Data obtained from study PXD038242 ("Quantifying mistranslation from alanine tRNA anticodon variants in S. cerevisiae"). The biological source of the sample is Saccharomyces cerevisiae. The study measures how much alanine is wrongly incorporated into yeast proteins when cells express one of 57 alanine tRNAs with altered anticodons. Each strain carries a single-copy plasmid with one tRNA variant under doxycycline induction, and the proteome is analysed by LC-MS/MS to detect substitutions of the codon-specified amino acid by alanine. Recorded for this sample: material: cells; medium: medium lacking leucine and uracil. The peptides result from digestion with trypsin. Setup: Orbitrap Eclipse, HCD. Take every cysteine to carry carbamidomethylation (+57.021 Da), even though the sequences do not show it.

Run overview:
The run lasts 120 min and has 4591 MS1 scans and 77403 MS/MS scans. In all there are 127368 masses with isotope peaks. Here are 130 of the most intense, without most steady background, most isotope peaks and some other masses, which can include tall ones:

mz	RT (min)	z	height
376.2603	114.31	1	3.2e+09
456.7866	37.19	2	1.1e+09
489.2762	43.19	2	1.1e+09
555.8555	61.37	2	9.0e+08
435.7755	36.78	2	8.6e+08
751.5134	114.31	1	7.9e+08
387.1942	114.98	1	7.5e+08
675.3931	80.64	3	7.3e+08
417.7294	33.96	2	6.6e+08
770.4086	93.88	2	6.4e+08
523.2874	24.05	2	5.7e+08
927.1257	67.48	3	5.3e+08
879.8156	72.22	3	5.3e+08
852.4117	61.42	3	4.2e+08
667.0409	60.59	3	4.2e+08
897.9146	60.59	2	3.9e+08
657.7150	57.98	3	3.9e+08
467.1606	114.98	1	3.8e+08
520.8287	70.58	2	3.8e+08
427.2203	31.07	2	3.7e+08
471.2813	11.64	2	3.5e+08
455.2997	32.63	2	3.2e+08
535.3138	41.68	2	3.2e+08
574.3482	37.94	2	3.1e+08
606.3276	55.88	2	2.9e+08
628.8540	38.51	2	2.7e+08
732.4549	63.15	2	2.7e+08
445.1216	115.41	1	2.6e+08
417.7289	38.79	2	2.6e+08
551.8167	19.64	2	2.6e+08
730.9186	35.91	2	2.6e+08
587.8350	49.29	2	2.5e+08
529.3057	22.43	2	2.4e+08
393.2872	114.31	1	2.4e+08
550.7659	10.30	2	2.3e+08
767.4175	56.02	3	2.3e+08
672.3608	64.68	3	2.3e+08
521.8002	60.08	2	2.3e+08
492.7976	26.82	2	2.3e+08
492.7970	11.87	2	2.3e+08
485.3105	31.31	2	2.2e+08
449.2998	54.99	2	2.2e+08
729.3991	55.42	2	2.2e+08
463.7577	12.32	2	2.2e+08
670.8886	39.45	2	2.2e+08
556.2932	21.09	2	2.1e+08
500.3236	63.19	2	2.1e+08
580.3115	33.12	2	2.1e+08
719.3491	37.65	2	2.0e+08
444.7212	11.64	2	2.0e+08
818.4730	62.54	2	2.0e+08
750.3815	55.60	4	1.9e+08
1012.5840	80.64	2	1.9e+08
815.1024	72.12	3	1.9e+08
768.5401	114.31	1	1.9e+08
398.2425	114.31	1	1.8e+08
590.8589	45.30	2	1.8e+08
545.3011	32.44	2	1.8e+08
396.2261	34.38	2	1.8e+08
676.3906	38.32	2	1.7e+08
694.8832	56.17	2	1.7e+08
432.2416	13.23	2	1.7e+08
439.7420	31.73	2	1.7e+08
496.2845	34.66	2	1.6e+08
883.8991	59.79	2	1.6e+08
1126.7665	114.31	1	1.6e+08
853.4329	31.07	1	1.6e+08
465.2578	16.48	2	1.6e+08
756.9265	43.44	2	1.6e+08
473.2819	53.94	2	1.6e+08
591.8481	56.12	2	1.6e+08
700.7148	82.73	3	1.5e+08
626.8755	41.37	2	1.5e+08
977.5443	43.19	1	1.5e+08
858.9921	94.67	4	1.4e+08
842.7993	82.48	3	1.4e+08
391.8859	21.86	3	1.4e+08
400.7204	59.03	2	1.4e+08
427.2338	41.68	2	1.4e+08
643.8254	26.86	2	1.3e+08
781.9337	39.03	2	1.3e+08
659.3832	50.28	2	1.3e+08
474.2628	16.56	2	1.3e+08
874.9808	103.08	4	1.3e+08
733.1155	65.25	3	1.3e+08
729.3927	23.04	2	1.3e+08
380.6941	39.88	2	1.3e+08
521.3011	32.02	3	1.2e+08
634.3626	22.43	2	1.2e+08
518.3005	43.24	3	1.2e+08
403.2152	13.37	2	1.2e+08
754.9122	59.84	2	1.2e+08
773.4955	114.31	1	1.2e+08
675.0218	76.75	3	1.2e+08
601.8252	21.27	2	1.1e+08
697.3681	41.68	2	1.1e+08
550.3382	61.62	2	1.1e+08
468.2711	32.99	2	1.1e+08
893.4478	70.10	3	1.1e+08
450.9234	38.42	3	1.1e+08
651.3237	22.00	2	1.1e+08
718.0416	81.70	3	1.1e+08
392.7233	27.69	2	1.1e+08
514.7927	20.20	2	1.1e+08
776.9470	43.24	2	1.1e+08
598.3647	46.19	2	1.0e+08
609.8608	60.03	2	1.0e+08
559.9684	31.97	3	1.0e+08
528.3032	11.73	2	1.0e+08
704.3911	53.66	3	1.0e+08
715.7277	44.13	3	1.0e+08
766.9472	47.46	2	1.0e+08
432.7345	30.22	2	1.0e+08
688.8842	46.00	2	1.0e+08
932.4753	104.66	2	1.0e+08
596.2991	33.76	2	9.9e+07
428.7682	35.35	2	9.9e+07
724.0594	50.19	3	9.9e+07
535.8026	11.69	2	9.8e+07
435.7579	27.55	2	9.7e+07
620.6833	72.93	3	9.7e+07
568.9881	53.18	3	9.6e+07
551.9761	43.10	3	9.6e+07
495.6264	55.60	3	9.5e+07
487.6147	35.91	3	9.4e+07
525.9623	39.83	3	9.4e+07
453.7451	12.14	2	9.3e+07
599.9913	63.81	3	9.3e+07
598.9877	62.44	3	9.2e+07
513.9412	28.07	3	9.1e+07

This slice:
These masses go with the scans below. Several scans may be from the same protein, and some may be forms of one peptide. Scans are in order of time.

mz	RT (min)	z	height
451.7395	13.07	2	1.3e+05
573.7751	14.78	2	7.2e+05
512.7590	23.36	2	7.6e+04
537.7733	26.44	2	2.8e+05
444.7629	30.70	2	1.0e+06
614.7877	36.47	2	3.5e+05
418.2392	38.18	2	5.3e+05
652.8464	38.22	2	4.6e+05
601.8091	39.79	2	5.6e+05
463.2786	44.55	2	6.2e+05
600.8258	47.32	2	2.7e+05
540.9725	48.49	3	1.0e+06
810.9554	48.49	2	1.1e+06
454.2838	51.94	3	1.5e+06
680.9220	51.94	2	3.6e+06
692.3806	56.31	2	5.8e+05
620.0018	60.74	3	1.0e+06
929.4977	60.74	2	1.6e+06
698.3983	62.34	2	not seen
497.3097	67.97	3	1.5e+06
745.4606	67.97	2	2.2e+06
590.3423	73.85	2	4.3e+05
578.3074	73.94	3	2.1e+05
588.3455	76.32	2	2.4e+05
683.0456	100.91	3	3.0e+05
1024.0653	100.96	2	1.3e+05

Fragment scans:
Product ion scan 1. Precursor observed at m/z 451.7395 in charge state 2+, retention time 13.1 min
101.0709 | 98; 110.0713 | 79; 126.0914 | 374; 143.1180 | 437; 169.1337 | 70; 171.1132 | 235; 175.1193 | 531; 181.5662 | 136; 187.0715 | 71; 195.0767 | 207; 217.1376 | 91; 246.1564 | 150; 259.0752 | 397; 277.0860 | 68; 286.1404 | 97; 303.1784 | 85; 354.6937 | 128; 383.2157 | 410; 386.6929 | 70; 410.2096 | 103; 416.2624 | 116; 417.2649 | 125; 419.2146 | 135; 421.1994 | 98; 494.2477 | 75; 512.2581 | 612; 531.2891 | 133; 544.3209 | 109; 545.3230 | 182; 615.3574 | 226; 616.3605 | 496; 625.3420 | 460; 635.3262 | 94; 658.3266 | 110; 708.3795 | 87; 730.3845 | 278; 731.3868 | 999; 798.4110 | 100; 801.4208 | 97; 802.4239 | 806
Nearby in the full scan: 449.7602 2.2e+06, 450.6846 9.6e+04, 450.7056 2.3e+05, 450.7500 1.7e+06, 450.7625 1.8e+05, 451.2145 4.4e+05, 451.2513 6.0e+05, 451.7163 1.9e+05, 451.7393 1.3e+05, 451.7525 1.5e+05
First choice: AGETQLQR
Probability correct: 0.75
Source protein: Quinidine resistance protein 3 (QDR3, P38227), if the peptide is right
Peak identities: 175.1193 is y1 +R, 303.1784 is y2 +Q, 416.2624 is y3 +L, 544.3209 is y4 +Q, 101.0709 is a2

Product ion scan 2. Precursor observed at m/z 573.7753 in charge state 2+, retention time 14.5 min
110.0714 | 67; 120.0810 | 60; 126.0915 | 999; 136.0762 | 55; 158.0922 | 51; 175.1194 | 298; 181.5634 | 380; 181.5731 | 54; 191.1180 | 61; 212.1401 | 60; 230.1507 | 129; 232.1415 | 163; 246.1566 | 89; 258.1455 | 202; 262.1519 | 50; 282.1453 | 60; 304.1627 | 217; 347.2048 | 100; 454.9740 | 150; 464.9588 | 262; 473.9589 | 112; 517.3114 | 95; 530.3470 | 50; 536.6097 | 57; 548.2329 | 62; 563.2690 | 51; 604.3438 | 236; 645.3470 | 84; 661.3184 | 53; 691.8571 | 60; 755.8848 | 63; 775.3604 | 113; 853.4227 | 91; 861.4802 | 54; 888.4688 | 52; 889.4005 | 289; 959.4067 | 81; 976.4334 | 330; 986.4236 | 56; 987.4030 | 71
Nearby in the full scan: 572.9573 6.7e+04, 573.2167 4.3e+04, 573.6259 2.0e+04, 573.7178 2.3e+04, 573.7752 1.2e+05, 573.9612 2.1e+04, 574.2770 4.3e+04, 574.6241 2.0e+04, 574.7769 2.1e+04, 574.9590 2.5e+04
First choice: K[Acetyl]SNNLEDER
Probability correct: 0.98
Source protein: Lysine biosynthesis regulatory protein LYS14 (LYS14, P40971)
Peak identities: 175.1194 is y1 +R, 304.1627 is y2 +E, 548.2329 is y4 +ED, 661.3184 is y5 +L, 775.3604 is y6 +N, 889.4005 is y7 +N, 976.4334 is y8 +S, 258.1455 is b2 +K[Acetyl]S, 158.0922 is y1-NH3, 959.4067 is y8-NH3, 230.1507 is a2, 126.0915 is imm(K(ac)-NH3)

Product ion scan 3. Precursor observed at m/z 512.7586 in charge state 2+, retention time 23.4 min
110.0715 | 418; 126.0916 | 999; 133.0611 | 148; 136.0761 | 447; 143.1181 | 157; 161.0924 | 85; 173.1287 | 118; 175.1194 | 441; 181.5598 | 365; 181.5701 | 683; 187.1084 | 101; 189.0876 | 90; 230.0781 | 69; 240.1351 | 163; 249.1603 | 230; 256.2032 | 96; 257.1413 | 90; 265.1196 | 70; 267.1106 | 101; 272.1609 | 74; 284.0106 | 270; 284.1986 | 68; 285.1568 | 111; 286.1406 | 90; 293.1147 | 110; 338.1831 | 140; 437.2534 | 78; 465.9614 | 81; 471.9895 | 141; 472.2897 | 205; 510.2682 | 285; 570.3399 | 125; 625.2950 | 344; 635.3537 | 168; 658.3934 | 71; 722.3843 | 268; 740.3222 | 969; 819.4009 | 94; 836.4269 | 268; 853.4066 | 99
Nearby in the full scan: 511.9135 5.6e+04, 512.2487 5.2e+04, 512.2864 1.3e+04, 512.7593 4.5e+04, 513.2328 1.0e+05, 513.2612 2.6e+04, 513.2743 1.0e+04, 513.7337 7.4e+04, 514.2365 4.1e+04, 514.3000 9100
First choice: TSNSYSPLR
Probability correct: 0.95
Source protein: GTPase-activating protein GYP1 (GYP1, Q08484)
Peak identities: 175.1194 is y1 +R, 472.2897 is y4 +SPL, 635.3537 is y5 +Y, 722.3843 is y6 +S, 836.4269 is y7 +N, 189.0876 is b2 +TS, 819.4009 is y7-NH3, 161.0924 is a2, 136.0761 is imm(Y)
Looks chimeric with: DGIDDATYR, charge 2, m/z 513.23; its peaks: 286.1406 is b3, 338.1831 is y2, 510.2682 is y4, 625.2950 is y5, 740.3222 is y6, 853.4066 is y7

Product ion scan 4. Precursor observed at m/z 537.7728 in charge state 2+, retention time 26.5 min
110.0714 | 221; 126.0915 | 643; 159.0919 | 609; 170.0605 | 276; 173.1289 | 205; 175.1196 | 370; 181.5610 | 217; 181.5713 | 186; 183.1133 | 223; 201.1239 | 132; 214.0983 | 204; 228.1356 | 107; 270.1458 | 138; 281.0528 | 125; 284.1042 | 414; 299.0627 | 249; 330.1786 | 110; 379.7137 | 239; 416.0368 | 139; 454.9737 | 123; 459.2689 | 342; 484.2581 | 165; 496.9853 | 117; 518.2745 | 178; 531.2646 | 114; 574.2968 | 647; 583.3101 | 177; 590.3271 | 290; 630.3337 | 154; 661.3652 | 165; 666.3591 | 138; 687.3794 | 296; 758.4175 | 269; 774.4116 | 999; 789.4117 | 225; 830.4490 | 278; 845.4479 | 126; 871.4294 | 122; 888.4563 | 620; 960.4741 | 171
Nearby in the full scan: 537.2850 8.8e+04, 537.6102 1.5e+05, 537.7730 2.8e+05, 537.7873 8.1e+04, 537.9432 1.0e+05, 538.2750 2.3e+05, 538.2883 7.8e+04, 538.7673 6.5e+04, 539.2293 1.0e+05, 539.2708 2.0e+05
First choice: WNSLDK[Acetyl]NR
Probability correct: 0.99
Source protein: Cell division cycle protein CDT1 (TAH11, P47112)
Peak identities: 175.1196 is y1 +R, 459.2689 is y3 +K[Acetyl]N, 574.2968 is y4 +D, 687.3794 is y5 +L, 774.4116 is y6 +S, 888.4563 is y7 +N, 871.4294 is y7-NH3, 284.1042 is b2-NH3, 173.1289 is internal SL-CO, 183.1133 is internal SL-H2O, 201.1239 is internal SL, 126.0915 is imm(K(ac)-NH3), 159.0919 is imm(W)

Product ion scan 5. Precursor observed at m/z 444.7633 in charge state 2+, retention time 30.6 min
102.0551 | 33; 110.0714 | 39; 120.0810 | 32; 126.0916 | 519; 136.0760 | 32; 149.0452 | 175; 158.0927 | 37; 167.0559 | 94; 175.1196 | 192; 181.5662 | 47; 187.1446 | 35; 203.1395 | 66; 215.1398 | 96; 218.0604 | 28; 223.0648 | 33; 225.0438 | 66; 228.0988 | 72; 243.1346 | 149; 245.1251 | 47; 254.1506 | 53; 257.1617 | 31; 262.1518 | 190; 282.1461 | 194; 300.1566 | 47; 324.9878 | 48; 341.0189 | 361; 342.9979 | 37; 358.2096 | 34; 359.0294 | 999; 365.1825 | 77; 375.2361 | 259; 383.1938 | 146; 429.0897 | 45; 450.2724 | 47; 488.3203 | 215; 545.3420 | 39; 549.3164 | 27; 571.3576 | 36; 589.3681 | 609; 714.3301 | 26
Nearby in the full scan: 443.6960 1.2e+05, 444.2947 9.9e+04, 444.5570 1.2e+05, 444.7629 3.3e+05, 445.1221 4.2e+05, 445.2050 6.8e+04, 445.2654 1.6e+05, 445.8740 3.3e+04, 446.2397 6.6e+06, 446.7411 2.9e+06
First choice: EK[Acetyl]TLLSR
Probability correct: 0.95
Source protein: Nuclear migration protein NUM1 (NUM1, Q00402)
Peak identities: 175.1196 is y1 +R, 262.1518 is y2 +S, 375.2361 is y3 +L, 488.3203 is y4 +L, 589.3681 is y5 +T, 300.1566 is b2 +EK[Acetyl], 158.0927 is y1-NH3, 245.1251 is y2-NH3, 358.2096 is y3-NH3, 571.3576 is y5-H2O, 282.1461 is b2-H2O, 383.1938 is b3-H2O, 102.0551 is a1, 126.0916 is imm(K(ac)-NH3)

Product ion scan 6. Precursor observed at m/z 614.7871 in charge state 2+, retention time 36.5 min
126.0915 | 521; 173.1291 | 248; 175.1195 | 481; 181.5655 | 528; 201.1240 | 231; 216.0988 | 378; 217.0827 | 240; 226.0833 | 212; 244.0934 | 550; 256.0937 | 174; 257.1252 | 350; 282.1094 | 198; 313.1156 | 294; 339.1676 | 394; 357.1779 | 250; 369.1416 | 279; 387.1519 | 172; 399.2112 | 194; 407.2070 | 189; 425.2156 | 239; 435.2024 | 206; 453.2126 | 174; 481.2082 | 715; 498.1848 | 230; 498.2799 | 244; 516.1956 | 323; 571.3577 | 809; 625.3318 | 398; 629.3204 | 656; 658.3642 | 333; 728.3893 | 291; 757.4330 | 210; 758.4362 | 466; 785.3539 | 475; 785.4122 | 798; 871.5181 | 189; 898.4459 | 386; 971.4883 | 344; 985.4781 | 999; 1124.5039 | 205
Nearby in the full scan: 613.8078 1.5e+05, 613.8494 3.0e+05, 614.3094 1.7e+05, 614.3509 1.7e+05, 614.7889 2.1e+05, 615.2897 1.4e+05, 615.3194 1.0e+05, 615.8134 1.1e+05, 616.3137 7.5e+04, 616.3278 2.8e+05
First choice: NESLCSIYSR
Probability correct: 0.99
Source protein: Cell division cycle protein CDT1 (TAH11, P47112)
Peak identities: 175.1195 is y1 +R, 425.2156 is y3 +YS, 625.3318 is y5 +SI, 898.4459 is y7 +LC, 985.4781 is y8 +S, 244.0934 is b2 +NE, 407.2070 is y3-H2O, 226.0833 is b2-H2O, 313.1156 is b3-H2O, 216.0988 is a2

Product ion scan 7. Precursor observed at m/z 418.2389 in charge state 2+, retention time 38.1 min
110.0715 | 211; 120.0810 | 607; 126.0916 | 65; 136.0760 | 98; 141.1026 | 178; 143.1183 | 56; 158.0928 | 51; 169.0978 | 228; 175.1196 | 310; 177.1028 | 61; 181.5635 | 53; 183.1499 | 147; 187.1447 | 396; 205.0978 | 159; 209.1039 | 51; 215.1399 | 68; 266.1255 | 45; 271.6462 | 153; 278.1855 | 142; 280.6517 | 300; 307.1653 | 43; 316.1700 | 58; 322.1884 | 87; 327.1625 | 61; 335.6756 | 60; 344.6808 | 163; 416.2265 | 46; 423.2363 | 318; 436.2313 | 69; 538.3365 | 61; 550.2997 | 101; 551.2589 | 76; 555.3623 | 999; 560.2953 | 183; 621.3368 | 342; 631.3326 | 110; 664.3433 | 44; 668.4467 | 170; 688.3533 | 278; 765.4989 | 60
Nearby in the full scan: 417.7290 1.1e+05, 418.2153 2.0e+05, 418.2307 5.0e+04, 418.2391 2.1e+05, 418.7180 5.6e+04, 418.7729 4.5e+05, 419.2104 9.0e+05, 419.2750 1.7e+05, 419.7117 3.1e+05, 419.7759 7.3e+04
First choice: TLAFVER
Probability correct: 0.95
Source protein: Cell division cycle protein CDT1 (TAH11, P47112)
Peak identities: 175.1196 is y1 +R, 550.2997 is y4 +FVE, 621.3368 is y5 +A, 215.1399 is b2 +TL, 158.0928 is y1-NH3, 187.1447 is a2, 120.0810 is imm(F)

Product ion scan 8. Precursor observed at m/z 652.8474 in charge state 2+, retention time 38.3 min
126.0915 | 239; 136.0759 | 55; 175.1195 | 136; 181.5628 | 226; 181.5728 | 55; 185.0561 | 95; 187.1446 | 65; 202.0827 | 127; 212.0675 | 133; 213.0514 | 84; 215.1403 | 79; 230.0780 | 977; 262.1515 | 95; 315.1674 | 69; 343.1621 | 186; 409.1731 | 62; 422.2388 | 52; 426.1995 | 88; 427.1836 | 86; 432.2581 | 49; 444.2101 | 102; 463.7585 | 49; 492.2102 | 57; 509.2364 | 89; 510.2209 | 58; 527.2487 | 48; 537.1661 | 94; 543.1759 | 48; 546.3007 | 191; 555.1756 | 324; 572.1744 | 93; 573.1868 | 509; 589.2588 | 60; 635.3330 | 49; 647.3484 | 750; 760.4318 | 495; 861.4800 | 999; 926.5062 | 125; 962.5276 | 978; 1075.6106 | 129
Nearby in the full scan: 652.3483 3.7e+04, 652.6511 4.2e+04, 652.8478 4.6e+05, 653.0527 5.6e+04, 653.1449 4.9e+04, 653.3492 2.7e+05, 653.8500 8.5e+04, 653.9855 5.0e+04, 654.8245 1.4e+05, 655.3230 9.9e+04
First choice: DNLTTLTNK[Acetyl]SR
Probability correct: 0.99
Source protein: Cell division cycle protein CDT1 (TAH11, P47112)
Peak identities: 175.1195 is y1 +R, 262.1515 is y2 +S, 432.2581 is y3 +K[Acetyl], 546.3007 is y4 +N, 647.3484 is y5 +T, 760.4318 is y6 +L, 861.4800 is y7 +T, 962.5276 is y8 +T, 1075.6106 is y9 +L, 230.0780 is b2 +DN, 343.1621 is b3 +L, 444.2101 is b4 +T, 422.2388 is y7-H2O++, 212.0675 is b2-H2O, 213.0514 is b2-NH3, 426.1995 is b4-H2O, 427.1836 is b4-NH3, 527.2487 is b5-H2O, 202.0827 is a2, 315.1674 is a3, 187.1446 is internal LT-CO, 215.1403 is internal LT, 126.0915 is imm(K(ac)-NH3)

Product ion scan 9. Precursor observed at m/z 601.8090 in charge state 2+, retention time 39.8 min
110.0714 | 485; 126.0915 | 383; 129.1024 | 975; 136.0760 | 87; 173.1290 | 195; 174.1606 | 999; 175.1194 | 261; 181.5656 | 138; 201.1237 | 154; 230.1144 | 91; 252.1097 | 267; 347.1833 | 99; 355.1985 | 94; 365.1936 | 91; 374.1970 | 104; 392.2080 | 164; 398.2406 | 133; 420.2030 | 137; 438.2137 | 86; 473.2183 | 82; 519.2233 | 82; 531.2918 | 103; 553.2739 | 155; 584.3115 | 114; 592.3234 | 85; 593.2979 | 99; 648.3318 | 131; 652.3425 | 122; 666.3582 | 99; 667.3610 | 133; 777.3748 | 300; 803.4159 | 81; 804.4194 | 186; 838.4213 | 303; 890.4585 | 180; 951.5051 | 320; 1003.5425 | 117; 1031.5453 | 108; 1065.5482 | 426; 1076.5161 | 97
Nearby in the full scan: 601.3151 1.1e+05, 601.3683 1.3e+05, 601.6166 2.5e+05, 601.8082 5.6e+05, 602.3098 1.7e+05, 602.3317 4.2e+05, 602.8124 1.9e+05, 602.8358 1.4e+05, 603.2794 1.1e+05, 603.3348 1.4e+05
First choice: HNIWYNSLR
Probability correct: 0.99
Source protein: Nuclear migration protein NUM1 (NUM1, Q00402)
Peak identities: 175.1194 is y1 +R, 652.3425 is y5, 838.4213 is y6 +W, 951.5051 is y7 +I, 1065.5482 is y8 +N, 252.1097 is b2 +HN, 365.1936 is b3 +I, 347.1833 is b3-H2O, 593.2979 is p-NH3++, 110.0714 is imm(H), 136.0760 is imm(Y)

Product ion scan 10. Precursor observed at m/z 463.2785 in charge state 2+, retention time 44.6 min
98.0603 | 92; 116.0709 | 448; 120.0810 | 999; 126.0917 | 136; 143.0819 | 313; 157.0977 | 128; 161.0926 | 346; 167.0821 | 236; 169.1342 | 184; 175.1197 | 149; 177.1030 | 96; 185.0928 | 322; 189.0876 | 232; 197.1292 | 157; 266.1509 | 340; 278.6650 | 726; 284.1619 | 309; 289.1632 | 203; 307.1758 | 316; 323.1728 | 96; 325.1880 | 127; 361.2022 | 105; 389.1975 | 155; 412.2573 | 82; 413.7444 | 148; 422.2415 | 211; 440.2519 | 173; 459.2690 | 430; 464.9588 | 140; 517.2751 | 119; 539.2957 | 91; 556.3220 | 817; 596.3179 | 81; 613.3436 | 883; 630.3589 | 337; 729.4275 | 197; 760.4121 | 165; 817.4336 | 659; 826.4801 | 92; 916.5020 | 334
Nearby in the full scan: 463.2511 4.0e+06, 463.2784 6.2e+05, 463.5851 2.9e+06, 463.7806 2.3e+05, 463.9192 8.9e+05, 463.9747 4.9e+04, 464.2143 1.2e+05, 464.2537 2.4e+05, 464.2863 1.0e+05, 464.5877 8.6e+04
First choice: VPVIDLNR
Probability correct: 0.90
Source protein: Cell division cycle protein CDT1 (TAH11, P47112)
Peak identities: 175.1197 is y1 +R, 289.1632 is y2 +N, 517.2751 is y4 +DL, 630.3589 is y5 +I, 729.4275 is y6 +V, 826.4801 is y7 +P, 413.7444 is y7++, 197.1292 is b2 +VP, 169.1342 is a2

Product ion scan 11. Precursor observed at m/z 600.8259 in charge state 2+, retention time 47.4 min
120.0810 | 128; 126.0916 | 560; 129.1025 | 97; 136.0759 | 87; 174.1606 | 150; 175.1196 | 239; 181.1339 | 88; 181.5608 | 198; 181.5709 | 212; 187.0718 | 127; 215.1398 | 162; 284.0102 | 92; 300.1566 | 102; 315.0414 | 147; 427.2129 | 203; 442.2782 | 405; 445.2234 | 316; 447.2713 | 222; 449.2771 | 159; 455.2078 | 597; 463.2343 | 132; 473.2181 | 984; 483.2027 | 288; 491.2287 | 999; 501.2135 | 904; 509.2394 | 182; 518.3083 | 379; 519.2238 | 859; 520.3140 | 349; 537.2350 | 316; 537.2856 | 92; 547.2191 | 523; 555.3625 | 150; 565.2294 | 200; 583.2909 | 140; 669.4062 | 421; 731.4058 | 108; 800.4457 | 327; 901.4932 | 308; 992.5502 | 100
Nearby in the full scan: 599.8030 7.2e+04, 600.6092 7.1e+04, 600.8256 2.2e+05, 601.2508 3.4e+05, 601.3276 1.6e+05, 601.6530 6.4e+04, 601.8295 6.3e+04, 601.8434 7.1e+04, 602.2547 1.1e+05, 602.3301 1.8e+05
First choice: GELTMNLPK[Acetyl]R
Probability correct: 0.99
Source protein: Cell division cycle protein CDT1 (TAH11, P47112)
Peak identities: 175.1196 is y1 +R, 442.2782 is y3 +PK[Acetyl], 555.3625 is y4 +L, 669.4062 is y5 +N, 800.4457 is y6 +M, 901.4932 is y7 +T, 187.0718 is b2 +GE, 300.1566 is b3 +L, 126.0916 is imm(K(ac)-NH3)

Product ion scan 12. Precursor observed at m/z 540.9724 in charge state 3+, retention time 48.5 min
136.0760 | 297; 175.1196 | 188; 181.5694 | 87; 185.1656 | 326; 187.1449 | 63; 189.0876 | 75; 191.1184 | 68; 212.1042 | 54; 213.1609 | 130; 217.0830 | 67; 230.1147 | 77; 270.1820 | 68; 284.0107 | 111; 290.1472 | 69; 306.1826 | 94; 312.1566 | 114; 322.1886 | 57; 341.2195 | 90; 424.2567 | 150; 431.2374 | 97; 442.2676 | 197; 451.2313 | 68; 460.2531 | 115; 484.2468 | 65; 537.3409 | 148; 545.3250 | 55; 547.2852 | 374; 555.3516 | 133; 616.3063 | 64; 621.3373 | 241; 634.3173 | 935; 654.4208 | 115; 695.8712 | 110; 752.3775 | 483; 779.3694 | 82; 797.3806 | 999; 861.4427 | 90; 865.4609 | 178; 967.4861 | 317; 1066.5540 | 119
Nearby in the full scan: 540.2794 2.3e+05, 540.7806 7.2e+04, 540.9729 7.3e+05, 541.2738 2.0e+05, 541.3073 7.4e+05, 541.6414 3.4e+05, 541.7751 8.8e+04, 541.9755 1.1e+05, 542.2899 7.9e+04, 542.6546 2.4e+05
First choice: IVQTLVK[Acetyl]YSSK[Acetyl]DR
Probability correct: 0.90
Source protein: Pumilio homology domain family member 6 (PUF6, Q04373)
Peak identities: 175.1196 is y1 +R, 290.1472 is y2 +D, 460.2531 is y3 +K[Acetyl], 547.2852 is y4 +S, 634.3173 is y5 +S, 797.3806 is y6 +Y, 967.4861 is y7 +K[Acetyl], 484.2468 is y7++, 1066.5540 is y8 +V, 213.1609 is b2 +IV, 341.2195 is b3 +Q, 442.2676 is b4 +T, 555.3516 is b5 +L, 654.4208 is b6 +V, 616.3063 is y5-H2O, 779.3694 is y6-H2O, 695.8712 is y11-H2O++, 424.2567 is b4-H2O, 537.3409 is b5-H2O, 185.1656 is a2, 212.1042 is internal QT-H2O, 230.1147 is internal QT, 270.1820 is internal VK[Acetyl], 136.0760 is imm(Y)

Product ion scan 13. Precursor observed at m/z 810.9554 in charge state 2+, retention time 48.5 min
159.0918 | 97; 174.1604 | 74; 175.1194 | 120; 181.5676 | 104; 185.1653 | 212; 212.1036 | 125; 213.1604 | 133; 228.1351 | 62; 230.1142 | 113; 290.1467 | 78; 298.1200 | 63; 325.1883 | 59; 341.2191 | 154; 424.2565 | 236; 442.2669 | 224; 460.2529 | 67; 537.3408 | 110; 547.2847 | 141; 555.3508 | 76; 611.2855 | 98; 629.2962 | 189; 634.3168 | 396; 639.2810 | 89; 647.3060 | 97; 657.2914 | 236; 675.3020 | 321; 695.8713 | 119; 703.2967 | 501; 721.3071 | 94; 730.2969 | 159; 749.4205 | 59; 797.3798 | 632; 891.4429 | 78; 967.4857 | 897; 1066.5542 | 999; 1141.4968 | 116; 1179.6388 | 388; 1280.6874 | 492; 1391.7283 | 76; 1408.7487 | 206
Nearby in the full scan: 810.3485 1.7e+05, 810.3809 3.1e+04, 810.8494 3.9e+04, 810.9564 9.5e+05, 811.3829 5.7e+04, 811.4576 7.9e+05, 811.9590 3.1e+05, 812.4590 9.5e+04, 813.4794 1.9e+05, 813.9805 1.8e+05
Same neutral mass as scan 12, in a different charge state and at about the same time. Recurring here: scan 12's y1, y2, y3, y4, y5, y6, y7 and y8.
First choice: IVQTLVK[Acetyl]YSSK[Acetyl]DR
Probability correct: 0.90
Source protein: Pumilio homology domain family member 6 (PUF6, Q04373)
Peak identities: 175.1194 is y1 +R, 290.1467 is y2 +D, 460.2529 is y3 +K[Acetyl], 547.2847 is y4 +S, 634.3168 is y5 +S, 797.3798 is y6 +Y, 967.4857 is y7 +K[Acetyl], 1066.5542 is y8 +V, 1179.6388 is y9 +L, 1280.6874 is y10 +T, 1408.7487 is y11 +Q, 213.1604 is b2 +IV, 341.2191 is b3 +Q, 442.2669 is b4 +T, 555.3508 is b5 +L, 1391.7283 is y11-NH3, 695.8713 is y11-H2O++, 424.2565 is b4-H2O, 537.3408 is b5-H2O, 185.1653 is a2, 212.1036 is internal QT-H2O, 228.1351 is internal VQ, 230.1142 is internal QT

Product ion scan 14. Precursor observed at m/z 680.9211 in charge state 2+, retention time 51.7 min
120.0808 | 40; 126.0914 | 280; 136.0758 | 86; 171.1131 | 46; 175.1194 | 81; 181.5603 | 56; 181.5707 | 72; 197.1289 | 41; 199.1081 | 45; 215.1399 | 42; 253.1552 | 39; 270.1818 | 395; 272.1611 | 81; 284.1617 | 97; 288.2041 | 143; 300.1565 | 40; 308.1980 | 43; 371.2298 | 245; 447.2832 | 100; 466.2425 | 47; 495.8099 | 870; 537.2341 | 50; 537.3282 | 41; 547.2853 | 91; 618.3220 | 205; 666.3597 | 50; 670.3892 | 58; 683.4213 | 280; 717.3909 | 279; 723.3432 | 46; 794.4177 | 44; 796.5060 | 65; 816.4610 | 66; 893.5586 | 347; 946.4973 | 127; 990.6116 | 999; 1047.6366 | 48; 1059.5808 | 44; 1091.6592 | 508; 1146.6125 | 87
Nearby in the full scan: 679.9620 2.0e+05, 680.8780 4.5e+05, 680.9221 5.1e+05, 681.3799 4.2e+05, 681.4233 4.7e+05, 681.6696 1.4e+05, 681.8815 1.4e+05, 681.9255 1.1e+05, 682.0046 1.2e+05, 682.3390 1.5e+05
First choice: VK[Acetyl]TPPLPK[Acetyl]QIR
Probability correct: 0.90
Source protein: Pumilio homology domain family member 6 (PUF6, Q04373)
Peak identities: 175.1194 is y1 +R, 288.2041 is y2 +I, 683.4213 is y5 +PK[Acetyl]Q, 796.5060 is y6 +L, 893.5586 is y7 +P, 447.2832 is y7++, 990.6116 is y8 +P, 495.8099 is y8++, 1091.6592 is y9 +T, 270.1818 is b2 +VK[Acetyl], 371.2298 is b3 +T, 537.3282 is b9++, 253.1552 is b2-NH3, 171.1131 is internal TP-CO, 199.1081 is internal TP, 272.1611 is internal K[Acetyl]T, 308.1980 is internal PPL, 126.0914 is imm(K(ac)-NH3)

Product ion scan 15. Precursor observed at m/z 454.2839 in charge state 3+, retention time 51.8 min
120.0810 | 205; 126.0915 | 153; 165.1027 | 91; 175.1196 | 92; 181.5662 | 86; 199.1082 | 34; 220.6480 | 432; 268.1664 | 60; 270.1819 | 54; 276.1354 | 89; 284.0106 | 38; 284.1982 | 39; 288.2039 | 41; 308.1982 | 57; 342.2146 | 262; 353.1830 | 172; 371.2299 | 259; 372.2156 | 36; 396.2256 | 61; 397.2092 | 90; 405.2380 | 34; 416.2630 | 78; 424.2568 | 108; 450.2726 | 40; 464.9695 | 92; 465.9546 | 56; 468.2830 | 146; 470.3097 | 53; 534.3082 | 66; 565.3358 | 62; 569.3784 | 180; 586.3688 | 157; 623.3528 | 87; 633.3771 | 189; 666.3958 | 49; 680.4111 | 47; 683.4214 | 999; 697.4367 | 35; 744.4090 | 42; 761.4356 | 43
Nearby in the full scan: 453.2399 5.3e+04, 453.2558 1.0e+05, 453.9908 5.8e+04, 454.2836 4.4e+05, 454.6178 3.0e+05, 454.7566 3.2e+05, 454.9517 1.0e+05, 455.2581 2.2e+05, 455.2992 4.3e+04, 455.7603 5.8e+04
Same neutral mass as scan 14, in a different charge state and at about the same time. Recurring here: scan 14's b2, b3, y1, y2 and y5.
First choice: VK[Acetyl]TPPLPK[Acetyl]QIR
Probability correct: 0.75
Not ruled out: [Acetyl]-VKTPPLPK[Acetyl]QIR, probability 0.10
Source protein: Pumilio homology domain family member 6 (PUF6, Q04373), if the peptide is right
Peak identities (first sequence): 175.1196 is y1 +R, 288.2039 is y2 +I, 416.2630 is y3 +Q, 586.3688 is y4 +K[Acetyl], 683.4214 is y5 +P, 342.2146 is y5++, 270.1819 is b2 +VK[Acetyl], 371.2299 is b3 +T, 468.2830 is b4 +P, 565.3358 is b5 +P, 666.3958 is y5-NH3, 450.2726 is b4-H2O, 199.1082 is internal TP, 268.1664 is internal PK[Acetyl], 308.1982 is internal PPL, 396.2256 is internal PK[Acetyl]Q, 126.0915 is imm(K(ac)-NH3)

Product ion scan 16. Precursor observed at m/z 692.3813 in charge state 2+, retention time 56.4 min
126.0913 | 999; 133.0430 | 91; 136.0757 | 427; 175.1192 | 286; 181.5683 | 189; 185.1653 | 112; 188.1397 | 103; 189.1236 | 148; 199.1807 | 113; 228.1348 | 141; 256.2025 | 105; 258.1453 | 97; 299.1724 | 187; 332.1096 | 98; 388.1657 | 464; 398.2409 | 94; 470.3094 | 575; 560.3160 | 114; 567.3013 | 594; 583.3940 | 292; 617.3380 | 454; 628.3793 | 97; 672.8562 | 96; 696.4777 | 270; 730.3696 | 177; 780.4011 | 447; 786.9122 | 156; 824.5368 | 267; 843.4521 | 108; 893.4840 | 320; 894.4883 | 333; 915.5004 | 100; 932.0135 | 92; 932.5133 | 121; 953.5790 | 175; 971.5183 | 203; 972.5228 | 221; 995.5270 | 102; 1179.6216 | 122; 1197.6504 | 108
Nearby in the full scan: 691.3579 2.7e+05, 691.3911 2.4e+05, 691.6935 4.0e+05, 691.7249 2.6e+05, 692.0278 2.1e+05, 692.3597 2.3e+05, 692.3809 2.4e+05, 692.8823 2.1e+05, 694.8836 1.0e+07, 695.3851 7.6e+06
First choice: VSDEEQLLPVVR
Probability correct: 0.99
Source protein: Cell division cycle protein CDT1 (TAH11, P47112)
Peak identities: 175.1192 is y1 +R, 470.3094 is y4 +PVV, 583.3940 is y5 +L, 696.4777 is y6 +L, 824.5368 is y7 +Q, 953.5790 is y8 +E, 1197.6504 is y10 +DE, 332.1096 is internal SDE

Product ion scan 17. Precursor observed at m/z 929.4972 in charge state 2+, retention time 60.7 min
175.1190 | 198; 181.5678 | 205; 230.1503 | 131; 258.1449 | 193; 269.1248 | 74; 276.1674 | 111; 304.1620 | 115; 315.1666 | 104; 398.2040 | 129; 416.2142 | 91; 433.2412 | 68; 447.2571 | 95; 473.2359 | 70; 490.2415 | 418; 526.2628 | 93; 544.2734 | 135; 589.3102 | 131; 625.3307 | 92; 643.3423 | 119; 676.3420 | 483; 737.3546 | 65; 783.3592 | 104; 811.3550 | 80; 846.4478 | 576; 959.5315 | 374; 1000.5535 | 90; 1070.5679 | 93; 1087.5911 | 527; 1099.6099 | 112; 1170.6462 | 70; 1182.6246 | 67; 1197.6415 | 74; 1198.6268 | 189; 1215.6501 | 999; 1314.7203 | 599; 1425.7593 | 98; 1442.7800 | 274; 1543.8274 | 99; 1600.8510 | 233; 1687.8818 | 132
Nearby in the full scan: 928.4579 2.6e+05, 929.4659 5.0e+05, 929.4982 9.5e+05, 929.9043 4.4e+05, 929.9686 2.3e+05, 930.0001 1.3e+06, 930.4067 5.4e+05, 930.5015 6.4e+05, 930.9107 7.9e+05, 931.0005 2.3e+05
First choice: K[Acetyl]SGTQVQQIK[Acetyl]SVWER
Probability correct: 0.90
Source protein: Pumilio homology domain family member 6 (PUF6, Q04373)
Peak identities: 175.1190 is y1 +R, 304.1620 is y2 +E, 490.2415 is y3 +W, 589.3102 is y4 +V, 676.3420 is y5 +S, 846.4478 is y6 +K[Acetyl], 959.5315 is y7 +I, 1087.5911 is y8 +Q, 1215.6501 is y9 +Q, 1314.7203 is y10 +V, 1442.7800 is y11 +Q, 1543.8274 is y12 +T, 1600.8510 is y13 +G, 1687.8818 is y14 +S, 258.1449 is b2 +K[Acetyl]S, 315.1666 is b3 +G, 416.2142 is b4 +T, 544.2734 is b5 +Q, 643.3423 is b6 +V, 1070.5679 is y8-NH3, 1197.6415 is y9-H2O, 1198.6268 is y9-NH3, 1425.7593 is y11-NH3, 398.2040 is b4-H2O, 526.2628 is b5-H2O, 625.3307 is b6-H2O, 230.1503 is a2

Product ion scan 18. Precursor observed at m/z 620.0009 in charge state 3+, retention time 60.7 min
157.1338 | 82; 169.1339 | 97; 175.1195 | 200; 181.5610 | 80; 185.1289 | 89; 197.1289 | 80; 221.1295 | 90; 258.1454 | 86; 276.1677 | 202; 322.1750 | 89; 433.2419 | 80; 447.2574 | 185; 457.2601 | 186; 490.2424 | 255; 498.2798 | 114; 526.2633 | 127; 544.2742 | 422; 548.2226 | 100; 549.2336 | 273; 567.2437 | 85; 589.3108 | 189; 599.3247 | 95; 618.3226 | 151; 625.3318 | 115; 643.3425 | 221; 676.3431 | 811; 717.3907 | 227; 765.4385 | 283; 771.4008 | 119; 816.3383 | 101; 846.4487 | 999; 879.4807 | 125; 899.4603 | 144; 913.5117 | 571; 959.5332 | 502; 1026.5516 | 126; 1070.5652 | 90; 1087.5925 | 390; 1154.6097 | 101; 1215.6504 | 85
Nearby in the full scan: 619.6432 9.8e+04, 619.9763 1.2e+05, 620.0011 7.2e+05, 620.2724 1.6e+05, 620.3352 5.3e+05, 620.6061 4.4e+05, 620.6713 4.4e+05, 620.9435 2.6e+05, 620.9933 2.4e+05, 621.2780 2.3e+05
The same neutral mass as scan 17, in a different charge state and at about the same time. Shared peaks include that scan's y1, y3, y4, y5, y6, y7, y8 and y9.
First choice: K[Acetyl]SGTQVQQIK[Acetyl]SVWER
Probability correct: 0.80
Not ruled out: [Acetyl]-KSGTQVQQIK[Acetyl]SVWER, probability 0.05
Source protein: Pumilio homology domain family member 6 (PUF6, Q04373)
Peak identities (first sequence): 175.1195 is y1 +R, 490.2424 is y3 +WE, 589.3108 is y4 +V, 676.3431 is y5 +S, 846.4487 is y6 +K[Acetyl], 959.5332 is y7 +I, 1087.5925 is y8 +Q, 1215.6504 is y9 +Q, 258.1454 is b2 +K[Acetyl]S, 544.2742 is b5 +GTQ, 643.3425 is b6 +V, 322.1750 is b6++, 771.4008 is b7 +Q, 899.4603 is b8 +Q, 1070.5652 is y8-NH3, 599.3247 is y9-H2O++, 526.2633 is b5-H2O, 625.3318 is b6-H2O

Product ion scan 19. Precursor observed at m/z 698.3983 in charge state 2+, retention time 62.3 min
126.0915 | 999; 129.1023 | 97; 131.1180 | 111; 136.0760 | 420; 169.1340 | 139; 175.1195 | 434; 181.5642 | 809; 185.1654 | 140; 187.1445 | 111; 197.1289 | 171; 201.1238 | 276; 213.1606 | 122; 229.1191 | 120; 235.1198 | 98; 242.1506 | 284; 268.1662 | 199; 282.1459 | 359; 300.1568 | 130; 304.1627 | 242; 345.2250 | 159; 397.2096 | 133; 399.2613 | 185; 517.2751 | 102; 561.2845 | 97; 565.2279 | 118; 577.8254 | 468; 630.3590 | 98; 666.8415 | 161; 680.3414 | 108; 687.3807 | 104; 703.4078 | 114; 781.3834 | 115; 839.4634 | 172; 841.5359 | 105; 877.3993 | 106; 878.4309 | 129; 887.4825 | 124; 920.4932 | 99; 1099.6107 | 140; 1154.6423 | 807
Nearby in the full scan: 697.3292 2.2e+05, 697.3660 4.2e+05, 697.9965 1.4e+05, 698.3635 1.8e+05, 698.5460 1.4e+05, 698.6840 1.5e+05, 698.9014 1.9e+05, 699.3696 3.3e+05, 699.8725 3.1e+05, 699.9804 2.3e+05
First choice: IQPK[Acetyl]EILLDER
Probability correct: 0.90
Source protein: DNA mismatch repair protein MSH1, mitochondrial (MSH1, P25846)
Peak identities: 175.1195 is y1 +R, 304.1627 is y2 +E, 887.4825 is y7, 1154.6423 is y9 +PK[Acetyl], 577.8254 is y9++, 242.1506 is b2 +IQ, 397.2096 is internal PK[Acetyl]E, 126.0915 is imm(K(ac)-NH3)

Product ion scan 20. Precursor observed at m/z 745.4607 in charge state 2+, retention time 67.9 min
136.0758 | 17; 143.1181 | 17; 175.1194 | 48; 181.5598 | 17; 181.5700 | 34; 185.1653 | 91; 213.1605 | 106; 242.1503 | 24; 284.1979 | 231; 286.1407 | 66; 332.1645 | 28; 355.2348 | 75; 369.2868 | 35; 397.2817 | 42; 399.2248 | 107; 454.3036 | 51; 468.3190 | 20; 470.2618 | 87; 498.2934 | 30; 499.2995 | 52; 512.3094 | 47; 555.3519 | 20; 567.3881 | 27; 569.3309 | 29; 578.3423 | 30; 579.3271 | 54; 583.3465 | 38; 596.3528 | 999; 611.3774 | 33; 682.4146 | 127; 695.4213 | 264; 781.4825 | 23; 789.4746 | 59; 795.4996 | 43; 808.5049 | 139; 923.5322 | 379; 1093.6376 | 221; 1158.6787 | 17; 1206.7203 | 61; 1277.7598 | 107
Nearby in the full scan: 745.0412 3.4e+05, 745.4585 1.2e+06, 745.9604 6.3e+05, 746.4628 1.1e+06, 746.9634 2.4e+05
First choice: IVALK[Acetyl]DIVPPGK[Acetyl]R
Probability correct: 0.90
Source protein: Mitochondrial import receptor subunit TOM22 (TOM22, P49334)
Peak identities: 175.1194 is y1 +R, 499.2995 is y4 +PGK[Acetyl], 596.3528 is y5 +P, 695.4213 is y6 +V, 808.5049 is y7 +I, 923.5322 is y8 +D, 1093.6376 is y9 +K[Acetyl], 1206.7203 is y10 +L, 1277.7598 is y11 +A, 213.1605 is b2 +IV, 284.1979 is b3 +A, 397.2817 is b4 +L, 567.3881 is b5 +K[Acetyl], 682.4146 is b6 +D, 795.4996 is b7 +I, 579.3271 is y5-NH3, 185.1653 is a2, 369.2868 is a4, 286.1407 is internal K[Acetyl]D, 355.2348 is internal ALK[Acetyl], 399.2248 is internal LK[Acetyl]D, 454.3036 is internal VALK[Acetyl], 470.2618 is internal ALK[Acetyl]D, 498.2934 is internal K[Acetyl]DIV, 512.3094 is internal LK[Acetyl]DI, 143.1181 is imm(K(ac))

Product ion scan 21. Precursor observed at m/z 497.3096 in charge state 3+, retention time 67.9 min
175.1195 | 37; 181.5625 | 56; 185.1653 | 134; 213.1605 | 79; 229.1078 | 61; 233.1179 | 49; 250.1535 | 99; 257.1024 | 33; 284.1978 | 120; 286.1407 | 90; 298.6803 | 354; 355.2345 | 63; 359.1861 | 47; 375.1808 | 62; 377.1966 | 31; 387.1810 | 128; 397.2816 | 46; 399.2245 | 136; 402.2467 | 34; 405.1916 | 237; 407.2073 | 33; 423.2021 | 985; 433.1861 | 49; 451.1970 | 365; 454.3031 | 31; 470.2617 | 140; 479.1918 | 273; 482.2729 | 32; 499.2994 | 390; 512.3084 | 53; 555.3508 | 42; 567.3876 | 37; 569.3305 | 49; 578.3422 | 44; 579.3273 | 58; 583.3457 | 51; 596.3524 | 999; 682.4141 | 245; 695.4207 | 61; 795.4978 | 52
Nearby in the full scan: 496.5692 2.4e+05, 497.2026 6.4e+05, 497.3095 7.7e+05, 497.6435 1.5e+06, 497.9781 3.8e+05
Same neutral mass as scan 20, at another charge and at about the same time. Shared peaks include scan 20's b4, b5, b6, b7, y1, y4, y5 and y6.
First choice: IVALK[Acetyl]DIVPPGK[Acetyl]R
Probability correct: 0.90
Source protein: Mitochondrial import receptor subunit TOM22 (TOM22, P49334)
Peak identities: 175.1195 is y1 +R, 402.2467 is y3 +GK[Acetyl], 499.2994 is y4 +P, 250.1535 is y4++, 596.3524 is y5 +P, 298.6803 is y5++, 695.4207 is y6 +V, 213.1605 is b2 +IV, 284.1978 is b3 +A, 397.2816 is b4 +L, 567.3876 is b5 +K[Acetyl], 682.4141 is b6 +D, 795.4978 is b7 +I, 482.2729 is y4-NH3, 579.3273 is y5-NH3, 185.1653 is a2, 286.1407 is internal K[Acetyl]D, 355.2345 is internal ALK[Acetyl], 399.2245 is internal LK[Acetyl]D, 454.3031 is internal VALK[Acetyl], 470.2617 is internal ALK[Acetyl]D, 512.3084 is internal LK[Acetyl]DI

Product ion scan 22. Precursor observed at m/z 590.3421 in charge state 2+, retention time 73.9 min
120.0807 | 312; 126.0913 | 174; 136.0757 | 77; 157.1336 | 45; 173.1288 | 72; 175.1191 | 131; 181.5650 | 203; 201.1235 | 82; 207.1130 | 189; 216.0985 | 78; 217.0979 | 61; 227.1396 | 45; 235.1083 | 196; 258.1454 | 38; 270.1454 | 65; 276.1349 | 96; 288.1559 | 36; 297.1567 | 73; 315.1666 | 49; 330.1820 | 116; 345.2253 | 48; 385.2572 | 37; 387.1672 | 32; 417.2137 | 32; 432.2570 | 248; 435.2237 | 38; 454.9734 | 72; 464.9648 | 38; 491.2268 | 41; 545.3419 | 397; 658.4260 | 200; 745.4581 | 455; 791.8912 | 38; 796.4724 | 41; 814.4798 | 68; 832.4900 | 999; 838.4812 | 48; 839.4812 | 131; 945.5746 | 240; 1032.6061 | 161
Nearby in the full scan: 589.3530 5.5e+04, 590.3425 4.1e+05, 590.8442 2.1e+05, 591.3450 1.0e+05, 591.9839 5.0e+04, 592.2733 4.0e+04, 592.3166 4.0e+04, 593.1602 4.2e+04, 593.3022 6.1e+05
First choice: FSISSILSK[Acetyl]R
Probability correct: 0.99
Source protein: Nuclear migration protein NUM1 (NUM1, Q00402)
Peak identities: 175.1191 is y1 +R, 345.2253 is y2 +K[Acetyl], 432.2570 is y3 +S, 545.3419 is y4 +L, 658.4260 is y5 +I, 745.4581 is y6 +S, 832.4900 is y7 +S, 945.5746 is y8 +I, 1032.6061 is y9 +S, 235.1083 is b2 +FS, 435.2237 is b4 +IS, 814.4798 is y7-H2O, 217.0979 is b2-H2O, 330.1820 is b3-H2O, 417.2137 is b4-H2O, 207.1130 is a2, 173.1288 is internal SI-CO, 201.1235 is internal SI, 258.1454 is internal SK[Acetyl], 270.1454 is internal SIS-H2O, 288.1559 is internal SIS, 120.0807 is imm(F), 126.0913 is imm(K(ac)-NH3)

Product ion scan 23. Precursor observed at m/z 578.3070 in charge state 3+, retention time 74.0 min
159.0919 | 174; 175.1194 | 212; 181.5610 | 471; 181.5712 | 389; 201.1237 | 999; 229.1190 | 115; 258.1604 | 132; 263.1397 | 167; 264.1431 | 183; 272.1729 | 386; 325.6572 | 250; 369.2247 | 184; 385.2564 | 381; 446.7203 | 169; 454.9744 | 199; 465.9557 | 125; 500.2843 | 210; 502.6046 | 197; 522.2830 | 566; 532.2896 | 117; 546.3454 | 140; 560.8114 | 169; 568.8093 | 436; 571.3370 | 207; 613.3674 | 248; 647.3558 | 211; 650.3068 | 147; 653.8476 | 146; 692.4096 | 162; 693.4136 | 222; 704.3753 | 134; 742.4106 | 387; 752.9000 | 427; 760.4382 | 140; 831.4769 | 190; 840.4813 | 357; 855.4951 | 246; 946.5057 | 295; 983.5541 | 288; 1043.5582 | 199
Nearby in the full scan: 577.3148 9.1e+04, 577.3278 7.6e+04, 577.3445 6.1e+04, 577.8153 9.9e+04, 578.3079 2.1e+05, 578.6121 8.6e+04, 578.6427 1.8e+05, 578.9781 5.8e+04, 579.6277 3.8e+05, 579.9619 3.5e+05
First choice: DIPTWHQIEIDIPR
Probability correct: 0.99
Source protein: GTPase-activating protein GYP1 (GYP1, Q08484)
Peak identities: 175.1194 is y1 +R, 272.1729 is y2 +P, 385.2564 is y3 +I, 500.2843 is y4 +D, 613.3674 is y5 +I, 742.4106 is y6 +E, 855.4951 is y7 +I, 983.5541 is y8 +Q, 560.8114 is y9++ +H, 653.8476 is y10++ +W, 704.3753 is y11++ +T, 752.9000 is y12++ +P, 229.1190 is b2 +DI, 201.1237 is a2, 650.3068 is internal PTWHQ, 159.0919 is imm(W)

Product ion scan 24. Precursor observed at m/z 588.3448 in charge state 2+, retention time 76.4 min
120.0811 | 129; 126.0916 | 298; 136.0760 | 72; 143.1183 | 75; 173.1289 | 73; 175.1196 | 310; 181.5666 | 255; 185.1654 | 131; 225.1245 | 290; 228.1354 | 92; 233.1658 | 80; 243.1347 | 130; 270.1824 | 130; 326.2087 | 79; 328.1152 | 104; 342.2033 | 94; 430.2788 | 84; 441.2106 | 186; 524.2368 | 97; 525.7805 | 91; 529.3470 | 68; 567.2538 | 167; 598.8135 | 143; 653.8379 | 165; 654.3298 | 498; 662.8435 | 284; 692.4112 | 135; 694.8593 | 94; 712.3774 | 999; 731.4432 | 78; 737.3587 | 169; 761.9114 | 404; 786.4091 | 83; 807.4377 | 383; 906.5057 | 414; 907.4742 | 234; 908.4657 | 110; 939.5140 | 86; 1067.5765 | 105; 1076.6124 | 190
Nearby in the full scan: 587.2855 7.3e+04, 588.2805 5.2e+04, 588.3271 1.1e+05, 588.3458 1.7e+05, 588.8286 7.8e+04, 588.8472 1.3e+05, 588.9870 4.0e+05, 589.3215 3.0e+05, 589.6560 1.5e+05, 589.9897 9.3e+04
First choice: VGIVDK[Acetyl]LFSR
Probability correct: 0.99
Source protein: DNA mismatch repair protein MSH1, mitochondrial (MSH1, P25846)
Peak identities: 175.1196 is y1 +R, 692.4112 is y5, 807.4377 is y6 +D, 906.5057 is y7 +V, 1076.6124 is y9 +GI, 270.1824 is b3 +VGI, 120.0811 is imm(F), 126.0916 is imm(K(ac)-NH3), 143.1183 is imm(K(ac))

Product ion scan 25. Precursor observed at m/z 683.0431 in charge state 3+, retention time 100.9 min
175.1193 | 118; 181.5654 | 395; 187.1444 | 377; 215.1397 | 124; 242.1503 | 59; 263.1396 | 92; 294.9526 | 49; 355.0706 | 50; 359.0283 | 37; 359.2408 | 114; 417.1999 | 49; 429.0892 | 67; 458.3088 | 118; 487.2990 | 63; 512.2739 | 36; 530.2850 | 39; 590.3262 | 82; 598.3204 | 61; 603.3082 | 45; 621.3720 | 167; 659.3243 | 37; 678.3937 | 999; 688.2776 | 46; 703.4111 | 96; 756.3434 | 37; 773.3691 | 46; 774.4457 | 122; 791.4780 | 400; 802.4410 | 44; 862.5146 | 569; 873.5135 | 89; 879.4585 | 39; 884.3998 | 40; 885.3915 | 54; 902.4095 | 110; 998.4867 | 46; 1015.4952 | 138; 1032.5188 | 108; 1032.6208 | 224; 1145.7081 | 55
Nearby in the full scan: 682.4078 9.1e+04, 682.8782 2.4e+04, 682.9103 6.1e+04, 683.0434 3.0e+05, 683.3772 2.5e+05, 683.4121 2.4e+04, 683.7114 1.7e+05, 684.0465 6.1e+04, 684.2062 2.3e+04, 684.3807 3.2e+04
First choice: TLSDIENELK[Acetyl]ALGYVAIR
Probability correct: 0.99
Source protein: Nuclear migration protein NUM1 (NUM1, Q00402)
Peak identities: 175.1193 is y1 +R, 359.2408 is y3 +AI, 458.3088 is y4 +V, 621.3720 is y5 +Y, 678.3937 is y6 +G, 791.4780 is y7 +L, 862.5146 is y8 +A, 1032.6208 is y9 +K[Acetyl], 1145.7081 is y10 +L, 215.1397 is b2 +TL, 417.1999 is b4 +SD, 530.2850 is b5 +I, 659.3243 is b6 +E, 773.3691 is b7 +N, 902.4095 is b8 +E, 1015.4952 is b9 +L, 774.4457 is y7-NH3, 512.2739 is b5-H2O, 756.3434 is b7-NH3, 884.3998 is b8-H2O, 885.3915 is b8-NH3, 187.1444 is a2, 242.1503 is internal K[Acetyl]A, 263.1396 is internal YV

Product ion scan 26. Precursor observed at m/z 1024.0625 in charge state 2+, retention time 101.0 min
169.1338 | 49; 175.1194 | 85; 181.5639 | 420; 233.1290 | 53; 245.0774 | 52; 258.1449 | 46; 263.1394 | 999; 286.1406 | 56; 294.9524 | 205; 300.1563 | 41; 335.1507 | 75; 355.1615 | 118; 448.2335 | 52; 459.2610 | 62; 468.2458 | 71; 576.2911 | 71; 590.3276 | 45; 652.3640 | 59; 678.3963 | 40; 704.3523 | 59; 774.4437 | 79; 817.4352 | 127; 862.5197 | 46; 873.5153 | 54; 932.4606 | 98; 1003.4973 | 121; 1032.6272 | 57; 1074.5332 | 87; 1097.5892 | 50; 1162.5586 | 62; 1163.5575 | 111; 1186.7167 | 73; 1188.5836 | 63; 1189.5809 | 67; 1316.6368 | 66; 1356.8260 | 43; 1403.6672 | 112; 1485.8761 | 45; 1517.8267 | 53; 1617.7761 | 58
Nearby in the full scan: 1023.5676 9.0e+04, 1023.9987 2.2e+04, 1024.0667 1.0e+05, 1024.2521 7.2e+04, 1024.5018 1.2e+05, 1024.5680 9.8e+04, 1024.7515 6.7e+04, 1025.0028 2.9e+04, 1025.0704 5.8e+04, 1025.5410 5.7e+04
The same neutral mass as scan 25, at another charge and at about the same time. The peaks in common include scan 25's y1, y6, y8 and y9.
First choice: TLSDIENELK[Acetyl]ALGYVAIR
Probability correct: 0.90
Source protein: Nuclear migration protein NUM1 (NUM1, Q00402)
Peak identities: 175.1194 is y1 +R, 678.3963 is y6, 862.5197 is y8 +AL, 1032.6272 is y9 +K[Acetyl], 1517.8267 is y13

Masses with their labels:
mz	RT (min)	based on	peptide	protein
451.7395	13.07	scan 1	AGETQLQR (uncertain)	QDR3, if the peptide is right
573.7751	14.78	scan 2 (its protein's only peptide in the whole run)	K[Acetyl]SNNLEDER	LYS14 (rests on one peptide)
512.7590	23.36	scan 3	TSNSYSPLR	GYP1
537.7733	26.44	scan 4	WNSLDK[Acetyl]NR	TAH11
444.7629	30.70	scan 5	EK[Acetyl]TLLSR	NUM1
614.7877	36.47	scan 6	NESLCSIYSR	TAH11
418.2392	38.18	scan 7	TLAFVER	TAH11
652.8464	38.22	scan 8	DNLTTLTNK[Acetyl]SR	TAH11
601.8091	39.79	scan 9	HNIWYNSLR	NUM1
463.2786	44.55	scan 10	VPVIDLNR	TAH11
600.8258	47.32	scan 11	GELTMNLPK[Acetyl]R	TAH11
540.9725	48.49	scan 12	IVQTLVK[Acetyl]YSSK[Acetyl]DR	PUF6
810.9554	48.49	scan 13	IVQTLVK[Acetyl]YSSK[Acetyl]DR	PUF6
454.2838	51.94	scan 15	VK[Acetyl]TPPLPK[Acetyl]QIR (uncertain)	PUF6, if the peptide is right
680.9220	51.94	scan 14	VK[Acetyl]TPPLPK[Acetyl]QIR	PUF6
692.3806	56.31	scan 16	VSDEEQLLPVVR	TAH11
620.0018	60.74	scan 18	K[Acetyl]SGTQVQQIK[Acetyl]SVWER (site uncertain)	PUF6
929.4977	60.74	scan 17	K[Acetyl]SGTQVQQIK[Acetyl]SVWER	PUF6
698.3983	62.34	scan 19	IQPK[Acetyl]EILLDER	MSH1
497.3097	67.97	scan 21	IVALK[Acetyl]DIVPPGK[Acetyl]R	TOM22
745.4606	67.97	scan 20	IVALK[Acetyl]DIVPPGK[Acetyl]R	TOM22
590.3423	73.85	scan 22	FSISSILSK[Acetyl]R	NUM1
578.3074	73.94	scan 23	DIPTWHQIEIDIPR	GYP1
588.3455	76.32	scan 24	VGIVDK[Acetyl]LFSR	MSH1
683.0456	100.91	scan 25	TLSDIENELK[Acetyl]ALGYVAIR	NUM1
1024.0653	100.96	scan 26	TLSDIENELK[Acetyl]ALGYVAIR	NUM1

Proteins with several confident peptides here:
- Scans 3 and 23: 2 peptides of GTPase-activating protein GYP1 (GYP1, Q08484). These scans cover residues 86-94 and 330-343 of its 637 residues.
- Scans 4, 6, 7, 8, 10, 11 and 16: 7 peptides of Cell division cycle protein CDT1 (TAH11, P47112). These scans cover residues 15-34, 108-117, 379-406 and 583-590 of its 604 residues.
- Scans 5, 9, 22, 25 and 26: 4 peptides of Nuclear migration protein NUM1 (NUM1, Q00402). These scans cover residues 61-70, 1593-1610, 2330-2336 and 2671-2679 of its 2748 residues.
- Scans 12, 13, 14, 17 and 18: 3 peptides of Pumilio homology domain family member 6 (PUF6, Q04373). These scans cover residues 119-133, 136-146 and 173-185 of its 656 residues. Scan 15 may belong here too.
- Scans 19 and 24: 2 peptides of DNA mismatch repair protein MSH1, mitochondrial (MSH1, P25846). These scans cover residues 254-264 and 804-813 of its 959 residues.